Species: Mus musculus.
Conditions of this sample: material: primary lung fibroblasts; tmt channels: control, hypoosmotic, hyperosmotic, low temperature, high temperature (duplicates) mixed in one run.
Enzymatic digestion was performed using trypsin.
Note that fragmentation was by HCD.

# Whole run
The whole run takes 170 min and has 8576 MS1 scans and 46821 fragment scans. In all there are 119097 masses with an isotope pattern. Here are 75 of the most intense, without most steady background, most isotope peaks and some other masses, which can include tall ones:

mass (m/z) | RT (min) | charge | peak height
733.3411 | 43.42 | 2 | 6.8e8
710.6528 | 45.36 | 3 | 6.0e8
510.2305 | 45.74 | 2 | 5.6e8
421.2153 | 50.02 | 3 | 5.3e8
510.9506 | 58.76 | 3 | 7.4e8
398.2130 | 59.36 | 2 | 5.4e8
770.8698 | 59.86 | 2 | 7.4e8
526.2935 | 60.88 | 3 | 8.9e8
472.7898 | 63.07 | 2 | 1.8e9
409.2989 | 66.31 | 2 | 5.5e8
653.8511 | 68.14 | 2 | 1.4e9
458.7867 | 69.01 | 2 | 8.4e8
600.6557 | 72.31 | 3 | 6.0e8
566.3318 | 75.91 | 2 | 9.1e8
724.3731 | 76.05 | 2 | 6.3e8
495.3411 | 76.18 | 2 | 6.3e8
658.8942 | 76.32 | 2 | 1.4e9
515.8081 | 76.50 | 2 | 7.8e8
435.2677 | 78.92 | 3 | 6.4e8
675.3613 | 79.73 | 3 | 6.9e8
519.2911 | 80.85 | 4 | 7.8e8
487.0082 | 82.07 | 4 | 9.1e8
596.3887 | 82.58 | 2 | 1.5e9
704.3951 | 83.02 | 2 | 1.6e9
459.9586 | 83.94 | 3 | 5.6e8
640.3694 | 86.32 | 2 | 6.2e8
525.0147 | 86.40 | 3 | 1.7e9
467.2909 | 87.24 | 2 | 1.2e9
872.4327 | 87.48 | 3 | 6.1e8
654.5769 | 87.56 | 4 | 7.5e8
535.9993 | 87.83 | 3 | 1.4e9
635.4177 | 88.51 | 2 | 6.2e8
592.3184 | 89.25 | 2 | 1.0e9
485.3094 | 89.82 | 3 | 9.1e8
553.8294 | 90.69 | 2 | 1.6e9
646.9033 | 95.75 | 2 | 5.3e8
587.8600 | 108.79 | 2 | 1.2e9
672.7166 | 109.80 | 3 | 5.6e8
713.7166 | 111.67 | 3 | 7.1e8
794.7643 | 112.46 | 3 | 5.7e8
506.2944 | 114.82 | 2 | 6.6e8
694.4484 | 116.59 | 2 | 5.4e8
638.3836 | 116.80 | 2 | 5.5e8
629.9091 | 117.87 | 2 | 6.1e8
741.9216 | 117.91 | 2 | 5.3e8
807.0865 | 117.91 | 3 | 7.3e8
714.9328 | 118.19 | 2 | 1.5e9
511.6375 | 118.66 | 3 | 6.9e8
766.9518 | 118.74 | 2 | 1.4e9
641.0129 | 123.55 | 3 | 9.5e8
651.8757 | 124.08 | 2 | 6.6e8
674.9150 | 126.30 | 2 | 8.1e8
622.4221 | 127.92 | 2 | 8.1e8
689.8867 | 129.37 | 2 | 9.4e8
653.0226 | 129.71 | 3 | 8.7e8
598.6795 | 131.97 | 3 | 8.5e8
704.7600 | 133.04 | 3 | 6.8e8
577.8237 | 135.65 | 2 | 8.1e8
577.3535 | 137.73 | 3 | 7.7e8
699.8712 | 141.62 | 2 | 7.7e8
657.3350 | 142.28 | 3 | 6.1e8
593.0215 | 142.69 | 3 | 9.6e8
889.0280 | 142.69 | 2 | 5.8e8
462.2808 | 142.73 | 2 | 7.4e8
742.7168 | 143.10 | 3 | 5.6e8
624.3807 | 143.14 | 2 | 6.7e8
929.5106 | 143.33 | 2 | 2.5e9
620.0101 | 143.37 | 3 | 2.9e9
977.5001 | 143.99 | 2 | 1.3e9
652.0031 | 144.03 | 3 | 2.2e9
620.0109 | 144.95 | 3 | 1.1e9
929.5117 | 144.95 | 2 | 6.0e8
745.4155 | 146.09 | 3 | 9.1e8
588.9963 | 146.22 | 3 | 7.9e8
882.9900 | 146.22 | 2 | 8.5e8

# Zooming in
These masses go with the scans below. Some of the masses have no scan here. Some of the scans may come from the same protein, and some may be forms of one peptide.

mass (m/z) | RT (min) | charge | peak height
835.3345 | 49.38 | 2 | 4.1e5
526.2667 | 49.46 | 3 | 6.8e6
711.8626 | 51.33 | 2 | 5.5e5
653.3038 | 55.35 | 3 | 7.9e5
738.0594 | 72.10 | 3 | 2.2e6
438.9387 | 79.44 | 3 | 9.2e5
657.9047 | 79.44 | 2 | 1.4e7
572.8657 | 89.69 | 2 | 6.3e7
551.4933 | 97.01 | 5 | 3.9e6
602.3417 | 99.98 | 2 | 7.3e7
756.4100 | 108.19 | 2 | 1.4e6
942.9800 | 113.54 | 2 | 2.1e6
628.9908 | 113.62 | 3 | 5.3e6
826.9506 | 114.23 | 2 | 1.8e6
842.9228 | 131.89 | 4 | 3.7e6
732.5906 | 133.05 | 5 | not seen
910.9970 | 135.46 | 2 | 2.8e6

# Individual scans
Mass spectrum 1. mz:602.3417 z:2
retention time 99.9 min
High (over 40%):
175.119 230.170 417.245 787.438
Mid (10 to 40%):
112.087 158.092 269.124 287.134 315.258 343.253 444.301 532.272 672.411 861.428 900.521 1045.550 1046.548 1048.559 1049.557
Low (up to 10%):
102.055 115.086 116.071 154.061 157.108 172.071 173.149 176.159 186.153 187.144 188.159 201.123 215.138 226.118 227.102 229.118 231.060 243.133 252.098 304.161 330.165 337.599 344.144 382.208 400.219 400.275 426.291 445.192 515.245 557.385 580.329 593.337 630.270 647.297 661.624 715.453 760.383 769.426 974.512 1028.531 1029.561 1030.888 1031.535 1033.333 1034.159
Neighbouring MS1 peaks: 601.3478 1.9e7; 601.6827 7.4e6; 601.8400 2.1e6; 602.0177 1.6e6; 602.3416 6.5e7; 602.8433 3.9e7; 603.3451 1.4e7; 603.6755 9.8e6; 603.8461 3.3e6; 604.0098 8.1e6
Assignments: y1 175.119, y2 304.161, y3 417.245, y4 532.272, y5 647.297, y6 760.383, y7 861.428, b1 343.253, b2 444.301, b3 557.385, b4 672.411, b5 787.438, b6 900.521, b7 1029.561, y1-H2O 157.108, y1-NH3 158.092, y2-NH3 287.134, y3-NH3 400.219, y4-NH3 515.245, y5-NH3 630.270, b2-H2O 426.291, b5-H2O 769.426, a1 315.258, precursor-H2O++ 593.337, internal TL-CO 187.144, internal LD-CO 201.123, internal TL 215.138, internal LD 229.118, internal DD 231.060, internal IE 243.133, internal TLD 330.165, internal LDD 344.144, internal TLDD 445.192, imm E 102.055, imm R-NH3 112.087, whole tag 230.170
ID: (tmt)-LTLDDIER, confident, 99%
Source protein: Ubiquitin-like protein 4A (Ubl4a, P21126)

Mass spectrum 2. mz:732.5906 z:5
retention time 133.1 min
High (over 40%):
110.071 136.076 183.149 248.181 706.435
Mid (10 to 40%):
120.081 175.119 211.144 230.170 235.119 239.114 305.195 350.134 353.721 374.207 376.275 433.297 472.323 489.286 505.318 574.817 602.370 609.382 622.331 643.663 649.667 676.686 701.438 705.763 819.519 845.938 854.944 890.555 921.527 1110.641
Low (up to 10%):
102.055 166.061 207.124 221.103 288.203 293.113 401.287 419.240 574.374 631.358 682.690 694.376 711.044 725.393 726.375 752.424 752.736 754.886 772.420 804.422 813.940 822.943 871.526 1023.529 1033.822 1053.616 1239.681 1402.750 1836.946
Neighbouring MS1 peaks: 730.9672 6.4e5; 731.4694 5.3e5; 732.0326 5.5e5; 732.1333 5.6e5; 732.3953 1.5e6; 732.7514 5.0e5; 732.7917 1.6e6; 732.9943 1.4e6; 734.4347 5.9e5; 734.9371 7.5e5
Assignments: none made
ID: no peptide assigned

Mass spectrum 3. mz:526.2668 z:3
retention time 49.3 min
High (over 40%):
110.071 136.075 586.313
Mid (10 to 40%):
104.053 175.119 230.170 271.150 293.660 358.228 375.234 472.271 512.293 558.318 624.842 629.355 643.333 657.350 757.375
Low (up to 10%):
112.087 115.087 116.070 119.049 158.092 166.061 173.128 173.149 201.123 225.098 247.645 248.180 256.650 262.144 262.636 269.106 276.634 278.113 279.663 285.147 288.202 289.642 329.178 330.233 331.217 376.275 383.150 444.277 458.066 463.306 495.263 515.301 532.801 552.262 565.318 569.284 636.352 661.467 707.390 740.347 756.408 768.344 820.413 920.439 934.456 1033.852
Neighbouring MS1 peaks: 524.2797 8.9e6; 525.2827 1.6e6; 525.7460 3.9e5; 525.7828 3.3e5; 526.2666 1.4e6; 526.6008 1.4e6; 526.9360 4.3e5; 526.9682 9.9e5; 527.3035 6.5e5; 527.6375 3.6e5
Assignments: y1 175.119, y2 288.202, y3 375.234, y4 512.293, y4++ 256.650, y5 643.333, y6 757.375, y7 920.439, b1 358.228, b2 472.271, b3 586.313, b4 657.350, b5 820.413, b6 934.456, y1-NH3 158.092, y4-NH3 495.263, y4-H2O++ 247.645, y6-NH3 740.347, b3-NH3 569.284, a1 330.233, a2 444.277, a3 558.318, a4 629.355, internal SI-CO 173.128, internal SI 201.123, internal HS 225.098, internal MH 269.106, internal YN 278.113, internal NMH 383.150, imm M 104.053, imm H 110.071, imm R-NH3 112.087, imm Y 136.075, whole tag 230.170
ID: (tmt)-QNNAYNMHSIR, confident, 99%
Source protein: Serine/threonine-protein phosphatase 2A 56 kDa regulatory subunit alpha isoform (Ppp2r5a, Q6PD03)

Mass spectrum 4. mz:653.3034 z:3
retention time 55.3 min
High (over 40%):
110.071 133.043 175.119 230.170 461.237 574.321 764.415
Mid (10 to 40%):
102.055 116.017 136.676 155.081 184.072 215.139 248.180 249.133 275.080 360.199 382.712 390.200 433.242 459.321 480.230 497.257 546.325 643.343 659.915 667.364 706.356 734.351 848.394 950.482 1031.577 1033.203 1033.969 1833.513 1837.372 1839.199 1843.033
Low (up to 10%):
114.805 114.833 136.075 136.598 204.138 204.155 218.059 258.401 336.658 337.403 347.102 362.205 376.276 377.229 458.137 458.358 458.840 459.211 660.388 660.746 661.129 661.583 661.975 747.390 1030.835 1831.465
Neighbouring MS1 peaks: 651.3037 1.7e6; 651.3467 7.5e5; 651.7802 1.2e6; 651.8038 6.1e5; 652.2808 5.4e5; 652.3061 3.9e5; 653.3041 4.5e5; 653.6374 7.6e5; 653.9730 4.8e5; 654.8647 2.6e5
Assignments: y1 175.119, y3 360.199, y4 497.257, y4++ 249.133, y6 667.364, y7 764.415, y7++ 382.712, y9 950.482, b1 390.200, b2 461.237, b3 574.321, b4 734.351, b5 848.394, y4-NH3 480.230, y7-NH3 747.390, a1 362.205, a2 433.242, a3 546.325, a4 706.356, internal PG 155.081, internal C(cam)G 218.059, internal C(cam)N 275.080, internal C(cam)GE 347.102, imm E 102.055, imm H 110.071, imm C(cam) 133.043, whole tag 230.170
ID: (tmt)-C(cam)ALC(cam)NC(cam)GEPGLHGQR, confident, 99%
Source protein: Histone-lysine N-methyltransferase 2D (Kmt2d, Q6PDK2)

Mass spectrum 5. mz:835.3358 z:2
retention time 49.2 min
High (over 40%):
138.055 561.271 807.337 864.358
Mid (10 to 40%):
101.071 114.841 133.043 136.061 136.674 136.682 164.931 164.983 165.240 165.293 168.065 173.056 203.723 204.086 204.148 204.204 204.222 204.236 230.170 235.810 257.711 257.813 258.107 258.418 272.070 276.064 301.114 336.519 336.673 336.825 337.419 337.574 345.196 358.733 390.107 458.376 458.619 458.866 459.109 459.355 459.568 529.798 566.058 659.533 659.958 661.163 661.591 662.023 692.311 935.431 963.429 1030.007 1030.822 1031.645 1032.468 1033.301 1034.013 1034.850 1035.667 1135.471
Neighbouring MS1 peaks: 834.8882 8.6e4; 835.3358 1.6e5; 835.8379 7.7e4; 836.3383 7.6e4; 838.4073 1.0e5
Assignments: none made
ID: none found

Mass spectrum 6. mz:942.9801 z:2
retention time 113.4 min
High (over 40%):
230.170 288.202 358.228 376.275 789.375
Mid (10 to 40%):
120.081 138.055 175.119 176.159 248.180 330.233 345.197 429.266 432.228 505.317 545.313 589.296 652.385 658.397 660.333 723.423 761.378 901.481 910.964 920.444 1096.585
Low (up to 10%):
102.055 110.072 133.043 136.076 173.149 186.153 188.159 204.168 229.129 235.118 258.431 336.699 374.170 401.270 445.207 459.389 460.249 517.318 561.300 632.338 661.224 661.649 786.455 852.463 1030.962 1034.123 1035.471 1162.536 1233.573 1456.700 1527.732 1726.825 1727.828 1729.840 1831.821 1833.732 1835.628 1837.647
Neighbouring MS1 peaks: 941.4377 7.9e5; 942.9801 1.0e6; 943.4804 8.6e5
Assignments: y1 376.275, y2 505.317, y3 652.385, y4 723.423, y5 852.463, y7 1096.585, y10 1456.700, y11 1527.732, b1 358.228, b2 429.266, b3 589.296, b4 660.333, b5 789.375, b8 1162.536, b9 1233.573, a1 330.233, a2 401.270, a3 561.300, a4 632.338, a5 761.378, internal EPF 374.170, internal AEPF 445.207, imm E 102.055, imm F 120.081, imm C(cam) 133.043, whole tag 230.170
ID: (tmt)-QAC(cam)AEPFEAFEK(tmt), confident, 99%
Source protein: Coiled-coil-helix-coiled-coil-helix domain-containing protein 5 (Chchd5, Q9CQP3)

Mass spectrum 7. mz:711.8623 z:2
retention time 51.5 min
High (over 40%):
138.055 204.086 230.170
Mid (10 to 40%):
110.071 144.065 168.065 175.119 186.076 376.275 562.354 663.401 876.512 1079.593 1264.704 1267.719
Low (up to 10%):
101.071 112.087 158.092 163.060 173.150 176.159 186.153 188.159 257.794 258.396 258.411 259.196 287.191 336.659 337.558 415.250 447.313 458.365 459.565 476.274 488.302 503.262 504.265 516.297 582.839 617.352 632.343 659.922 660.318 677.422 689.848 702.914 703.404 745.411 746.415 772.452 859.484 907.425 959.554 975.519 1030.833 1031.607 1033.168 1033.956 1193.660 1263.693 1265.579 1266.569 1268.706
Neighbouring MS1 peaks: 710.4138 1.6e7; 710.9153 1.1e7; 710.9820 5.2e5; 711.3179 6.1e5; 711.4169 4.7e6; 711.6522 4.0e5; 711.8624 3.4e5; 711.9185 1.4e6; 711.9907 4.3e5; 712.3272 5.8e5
Assignments: y1 175.119, y8 907.425, b1 287.191, b2 415.250, b3 516.297, y1-NH3 158.092, a1 259.196, a3 488.302, imm Q 101.071, imm R-NH3 112.087, whole tag 230.170
ID: (tmt)-GQTPFTGSQDR, fairly confident, 90%
Source protein: Histone-lysine N-methyltransferase 2D (Kmt2d, Q6PDK2)

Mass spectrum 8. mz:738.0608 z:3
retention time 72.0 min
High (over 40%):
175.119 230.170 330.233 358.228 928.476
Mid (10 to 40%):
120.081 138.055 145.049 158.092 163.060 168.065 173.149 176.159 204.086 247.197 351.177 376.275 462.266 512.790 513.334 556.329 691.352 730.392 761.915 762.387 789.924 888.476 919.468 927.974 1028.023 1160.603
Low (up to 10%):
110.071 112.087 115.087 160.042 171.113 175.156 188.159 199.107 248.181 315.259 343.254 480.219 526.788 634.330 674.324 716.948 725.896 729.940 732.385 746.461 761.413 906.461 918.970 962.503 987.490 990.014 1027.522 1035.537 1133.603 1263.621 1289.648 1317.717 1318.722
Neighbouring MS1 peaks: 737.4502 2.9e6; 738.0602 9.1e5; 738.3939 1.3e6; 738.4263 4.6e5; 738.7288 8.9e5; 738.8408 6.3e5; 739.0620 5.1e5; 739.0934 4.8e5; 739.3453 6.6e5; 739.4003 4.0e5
Assignments: y1 175.119, y5 634.330, y6 691.352, y7 762.387, y9 962.503, y11 1160.603, y12 1289.648, y17++ 927.974, b1 358.228, b3 556.329, b6++ 462.266, b7++ 526.788, b11++ 725.896, b12++ 761.413, b13++ 789.924, y1-NH3 158.092, y6-NH3 674.324, y17-H2O++ 918.970, y17-NH3++ 919.468, b7-NH3 1035.537, a1 330.233, precursor-NH3+++ 732.385, internal PT-CO 171.113, internal PT 199.107, imm R-NH3 112.087, imm F 120.081, whole tag 230.170, b12++ isotope 761.915, y17++ isotope 928.476
ID: (tmt)-QPTPNREPTSLAGPSQFR, confident, 99%
Source protein: Smoothelin (Smtn, Q921U8)
Likely interfering peptide: (tmt)-INSADQEIK(tmt) [z=2] - y1 376.275, b5 730.392, y4 746.461, b7 987.490, y8 1133.603

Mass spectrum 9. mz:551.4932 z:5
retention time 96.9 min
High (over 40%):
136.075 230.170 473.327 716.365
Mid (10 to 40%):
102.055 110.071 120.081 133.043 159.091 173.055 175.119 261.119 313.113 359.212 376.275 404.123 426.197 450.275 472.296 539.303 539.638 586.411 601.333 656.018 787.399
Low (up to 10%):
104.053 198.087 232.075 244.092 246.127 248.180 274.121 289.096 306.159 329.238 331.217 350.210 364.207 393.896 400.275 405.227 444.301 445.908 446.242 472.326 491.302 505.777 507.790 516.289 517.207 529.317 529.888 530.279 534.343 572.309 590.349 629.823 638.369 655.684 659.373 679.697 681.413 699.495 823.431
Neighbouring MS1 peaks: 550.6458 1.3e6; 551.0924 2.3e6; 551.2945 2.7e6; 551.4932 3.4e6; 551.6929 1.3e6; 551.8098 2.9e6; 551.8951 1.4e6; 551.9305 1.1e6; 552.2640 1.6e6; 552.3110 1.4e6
Assignments: y1 175.119, y2 306.159, y3 405.227, y5++ 450.275, y6++ 507.790, y7++ 572.309, y8++ 629.823, y9+++ 539.303, y11+++ 655.684, b1 359.212, b2 472.296, b3 601.333, b4 716.365, b5 787.399, a1 331.217, a2 444.301, internal WK(tmt)D 659.373, imm E 102.055, imm M 104.053, imm H 110.071, imm Y 136.075, imm W 159.091, whole tag 230.170, y9+++ isotope 539.638, y11+++ isotope 656.018
ID: (tmt)-ELEDAYWK(tmt)DEDK(tmt)HVMR at M+2, confident, 99%
Source protein: Coiled-coil domain-containing protein 124 (Ccdc124, Q9D8X2)

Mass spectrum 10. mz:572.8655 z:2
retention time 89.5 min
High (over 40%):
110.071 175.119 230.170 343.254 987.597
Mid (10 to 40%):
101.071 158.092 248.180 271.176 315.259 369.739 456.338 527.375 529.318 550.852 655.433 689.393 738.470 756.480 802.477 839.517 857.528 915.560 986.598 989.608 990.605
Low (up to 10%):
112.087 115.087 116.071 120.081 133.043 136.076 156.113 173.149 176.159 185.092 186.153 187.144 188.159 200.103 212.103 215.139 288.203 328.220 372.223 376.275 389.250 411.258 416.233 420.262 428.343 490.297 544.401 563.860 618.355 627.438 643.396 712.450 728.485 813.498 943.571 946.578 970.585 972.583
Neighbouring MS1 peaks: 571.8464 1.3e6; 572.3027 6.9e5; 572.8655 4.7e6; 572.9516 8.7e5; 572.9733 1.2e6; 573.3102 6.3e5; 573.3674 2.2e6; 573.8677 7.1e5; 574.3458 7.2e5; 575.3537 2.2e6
Assignments: y1 175.119, y2 288.203, y3 389.250, y4 490.297, y5 618.355, y6 689.393, y7 802.477, b1 343.254, b2 456.338, b3 527.375, b4 655.433, b5 756.480, b6 857.528, y1-NH3 158.092, y2-NH3 271.176, y3-NH3 372.223, b5-H2O 738.470, b6-H2O 839.517, a1 315.259, a2 428.343, a4 627.438, a5 728.485, precursor-H2O++ 563.860, internal TL-CO 187.144, internal AQ 200.103, internal TL 215.139, imm Q 101.071, imm R-NH3 112.087, whole tag 230.170
ID: (tmt)-LLAQTTLR, confident, 99%
Source protein: Stomatin (Stom, P54116) (or a close relative)

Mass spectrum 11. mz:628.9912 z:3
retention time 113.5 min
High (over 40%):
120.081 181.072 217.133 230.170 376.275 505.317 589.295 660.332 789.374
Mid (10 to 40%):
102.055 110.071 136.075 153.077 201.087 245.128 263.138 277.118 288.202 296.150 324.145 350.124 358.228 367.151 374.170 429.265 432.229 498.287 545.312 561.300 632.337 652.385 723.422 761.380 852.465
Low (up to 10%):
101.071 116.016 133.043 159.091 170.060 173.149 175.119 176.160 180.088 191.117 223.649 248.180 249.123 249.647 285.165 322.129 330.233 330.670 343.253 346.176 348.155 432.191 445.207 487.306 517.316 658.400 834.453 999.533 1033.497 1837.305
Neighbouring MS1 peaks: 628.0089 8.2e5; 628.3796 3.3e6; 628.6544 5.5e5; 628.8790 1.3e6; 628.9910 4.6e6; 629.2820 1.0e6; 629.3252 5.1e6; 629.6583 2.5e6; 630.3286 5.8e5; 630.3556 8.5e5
The same neutral mass as scan 6, at another charge and at about the same time. The peaks in common include scan 6's b3, b4, b5, y1, y2, y3, y4 and y5.
Assignments: y1 376.275, y2 505.317, y3 652.385, y4 723.422, y5 852.465, y6 999.533, b1 358.228, b2 429.265, b3 589.295, b4 660.332, b5 789.374, b7 1033.497, y2-H2O 487.306, y5-H2O 834.453, a1 330.233, a3 561.300, a4 632.337, a5 761.380, internal AE 201.087, internal PF-CO 217.133, internal PF 245.128, internal FE-CO 249.123, internal FE 277.118, internal FEA 348.155, internal EPF 374.170, internal AEPF 445.207, imm Q 101.071, imm E 102.055, imm F 120.081, imm C(cam) 133.043, whole tag 230.170
ID: (tmt)-QAC(cam)AEPFEAFEK(tmt), confident, 99%
Source protein: Coiled-coil-helix-coiled-coil-helix domain-containing protein 5 (Chchd5, Q9CQP3)

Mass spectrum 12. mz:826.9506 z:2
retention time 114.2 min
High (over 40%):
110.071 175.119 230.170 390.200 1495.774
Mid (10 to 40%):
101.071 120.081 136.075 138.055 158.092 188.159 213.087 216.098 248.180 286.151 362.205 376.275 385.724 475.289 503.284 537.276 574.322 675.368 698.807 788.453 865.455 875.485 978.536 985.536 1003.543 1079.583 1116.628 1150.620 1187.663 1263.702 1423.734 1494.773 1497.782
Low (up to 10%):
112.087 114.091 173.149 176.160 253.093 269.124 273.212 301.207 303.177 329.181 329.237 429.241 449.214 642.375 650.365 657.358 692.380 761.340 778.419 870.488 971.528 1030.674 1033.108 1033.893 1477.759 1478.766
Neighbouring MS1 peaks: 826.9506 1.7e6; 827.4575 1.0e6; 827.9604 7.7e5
Assignments: y1 175.119, y2 303.177, y4 537.276, y5 650.365, y6 778.419, y7 865.455, y8 978.536, y9 1079.583, y10 1150.620, y11 1263.702, b1 390.200, b2 503.284, b3 574.322, b4 675.368, b5 788.453, b6 875.485, b7 1003.543, b8 1116.628, b9 1187.663, y1-NH3 158.092, y2-NH3 286.151, y3-NH3 449.214, b4-H2O 657.358, b7-H2O 985.536, a1 362.205, a2 475.289, internal SQ 216.098, internal LSQ 329.181, imm Q 101.071, imm R-NH3 112.087, imm Y 136.075, whole tag 230.170
ID: (tmt)-C(cam)LATLSQIAYQR, confident, 99%
Source protein: Caldesmon 1 (Cald1, D3Z6I7)

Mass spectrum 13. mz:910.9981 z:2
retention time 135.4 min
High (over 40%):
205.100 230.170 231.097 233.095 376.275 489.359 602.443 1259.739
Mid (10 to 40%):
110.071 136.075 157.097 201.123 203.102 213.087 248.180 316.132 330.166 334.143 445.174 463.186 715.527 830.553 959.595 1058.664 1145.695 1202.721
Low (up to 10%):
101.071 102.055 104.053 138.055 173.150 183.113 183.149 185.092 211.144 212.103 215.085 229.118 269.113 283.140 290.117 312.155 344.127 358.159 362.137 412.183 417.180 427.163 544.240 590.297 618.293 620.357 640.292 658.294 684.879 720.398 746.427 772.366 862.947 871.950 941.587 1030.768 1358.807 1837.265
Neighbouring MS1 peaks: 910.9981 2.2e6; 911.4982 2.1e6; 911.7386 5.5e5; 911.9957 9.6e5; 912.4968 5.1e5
Assignments: y1 376.275, y2 489.359, y3 602.443, y4 715.527, y5 830.553, y6 959.595, y7 1058.664, y8 1145.695, y9 1202.721, y10 1259.739, y11 1358.807, b2 233.095, b3 334.143, b4 463.186, y6-H2O 941.587, b2-H2O 215.085, b3-H2O 316.132, b4-H2O 445.174, b5-H2O 544.240, a2 205.100, internal VG 157.097, internal EV-CO 201.123, internal TE-CO 203.102, internal TE-H2O 213.087, internal EV 229.118, internal TE 231.097, internal TEV-H2O 312.155, internal TEV 330.166, internal MTE-H2O 344.127, internal EDL 358.159, internal MTE 362.137, imm E 102.055, imm M 104.053, whole tag 230.170
ID: TMTEVGGSVEDLILK(tmt), confident, 99%
Source protein: Cathepsin D (Ctsd, P18242)

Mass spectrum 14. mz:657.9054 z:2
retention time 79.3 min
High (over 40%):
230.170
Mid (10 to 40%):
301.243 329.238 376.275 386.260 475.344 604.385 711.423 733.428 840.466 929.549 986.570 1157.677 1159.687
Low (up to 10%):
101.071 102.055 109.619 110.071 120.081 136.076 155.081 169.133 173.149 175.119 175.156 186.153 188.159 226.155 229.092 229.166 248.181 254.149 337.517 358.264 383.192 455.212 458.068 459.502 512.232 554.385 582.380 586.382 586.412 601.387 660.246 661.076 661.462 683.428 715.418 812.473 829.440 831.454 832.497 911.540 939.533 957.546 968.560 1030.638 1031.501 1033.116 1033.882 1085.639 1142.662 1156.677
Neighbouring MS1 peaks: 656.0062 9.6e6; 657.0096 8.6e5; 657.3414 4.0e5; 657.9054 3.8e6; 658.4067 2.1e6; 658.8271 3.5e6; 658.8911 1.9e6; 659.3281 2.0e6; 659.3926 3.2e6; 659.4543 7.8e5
Assignments: y1 376.275, y2 475.344, y3 604.385, y4 733.428, y5 832.497, y6 929.549, y7 986.570, b1 329.238, b2 386.260, b4 582.380, b5 711.423, b6 840.466, b7 939.533, y4-H2O 715.418, y6-H2O 911.540, y7-H2O 968.560, a1 301.243, a2 358.264, a4 554.385, a5 683.428, a6 812.473, internal GP 155.081, internal GPV 254.149, internal GPVE 383.192, internal PVEE 455.212, imm E 102.055, whole tag 230.170
ID: (tmt)-VGPVEEVK(tmt), confident, 99%
Source protein: Cathepsin D (Ctsd, P18242)

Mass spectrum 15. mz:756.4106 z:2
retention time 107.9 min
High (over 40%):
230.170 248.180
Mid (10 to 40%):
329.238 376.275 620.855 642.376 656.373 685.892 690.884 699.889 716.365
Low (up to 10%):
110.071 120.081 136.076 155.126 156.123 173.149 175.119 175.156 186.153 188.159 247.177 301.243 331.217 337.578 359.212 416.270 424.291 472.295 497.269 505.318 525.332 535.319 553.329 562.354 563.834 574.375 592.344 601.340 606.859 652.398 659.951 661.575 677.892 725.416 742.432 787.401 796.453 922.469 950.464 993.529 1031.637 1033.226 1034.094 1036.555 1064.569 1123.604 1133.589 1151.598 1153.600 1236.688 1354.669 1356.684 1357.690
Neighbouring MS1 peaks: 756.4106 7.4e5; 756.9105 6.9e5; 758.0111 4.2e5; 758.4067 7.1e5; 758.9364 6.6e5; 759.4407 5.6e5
Assignments: y1 376.275, y2 562.354, y3 725.416, y4 796.453, y7 1153.600, b1 359.212, b2 472.295, b3 601.340, b4 716.365, b5 787.401, b6 950.464, a1 331.217, a6 922.469, imm Y 136.076, whole tag 230.170
ID: (tmt)-ELEDAYWK(tmt), fairly confident, 90%
Source protein: Coiled-coil domain-containing protein 124 (Ccdc124, Q9D8X2)

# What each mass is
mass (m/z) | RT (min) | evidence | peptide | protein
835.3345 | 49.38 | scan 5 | not assigned | -
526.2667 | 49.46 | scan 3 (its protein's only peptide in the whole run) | (tmt)-QNNAYNMHSIR | Ppp2r5a (rests on one peptide)
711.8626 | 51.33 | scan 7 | (tmt)-GQTPFTGSQDR | Kmt2d
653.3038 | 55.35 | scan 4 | (tmt)-C(cam)ALC(cam)NC(cam)GEPGLHGQR | Kmt2d
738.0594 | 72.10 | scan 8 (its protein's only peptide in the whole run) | (tmt)-QPTPNREPTSLAGPSQFR | Smtn (rests on one peptide)
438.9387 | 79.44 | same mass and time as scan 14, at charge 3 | (tmt)-VGPVEEVK(tmt) | Ctsd
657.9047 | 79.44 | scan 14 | (tmt)-VGPVEEVK(tmt) | Ctsd
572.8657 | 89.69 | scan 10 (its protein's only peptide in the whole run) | (tmt)-LLAQTTLR | Stom (or a close relative) (rests on one peptide)
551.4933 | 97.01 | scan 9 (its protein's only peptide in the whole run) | (tmt)-ELEDAYWK(tmt)DEDK(tmt)HVMR at M+2 | Ccdc124 (rests on one peptide)
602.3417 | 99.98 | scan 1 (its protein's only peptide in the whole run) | (tmt)-LTLDDIER | Ubl4a (rests on one peptide)
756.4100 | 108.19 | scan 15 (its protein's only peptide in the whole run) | (tmt)-ELEDAYWK(tmt) | Ccdc124 (rests on one peptide)
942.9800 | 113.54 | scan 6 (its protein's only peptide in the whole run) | (tmt)-QAC(cam)AEPFEAFEK(tmt) | Chchd5 (rests on one peptide)
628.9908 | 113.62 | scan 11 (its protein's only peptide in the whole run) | (tmt)-QAC(cam)AEPFEAFEK(tmt) | Chchd5 (rests on one peptide)
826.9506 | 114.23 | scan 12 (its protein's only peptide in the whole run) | (tmt)-C(cam)LATLSQIAYQR | Cald1 (rests on one peptide)
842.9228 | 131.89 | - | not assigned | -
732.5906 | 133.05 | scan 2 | not assigned | -
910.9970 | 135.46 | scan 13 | TMTEVGGSVEDLILK(tmt) | Ctsd

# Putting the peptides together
- Scans 4 and 7: 2 peptides of Histone-lysine N-methyltransferase 2D (Kmt2d, Q6PDK2). These scans cover residues 66-80 and 2693-2703 of its 5588 residues.
- Scans 9 and 15: 2 peptides of Coiled-coil domain-containing protein 124 (Ccdc124, Q9D8X2). These scans cover residues 33-48 of its 217 residues.
- Scans 13 and 14: 2 peptides of Cathepsin D (Ctsd, P18242). These scans cover residues 35-49 and 300-307 of its 410 residues.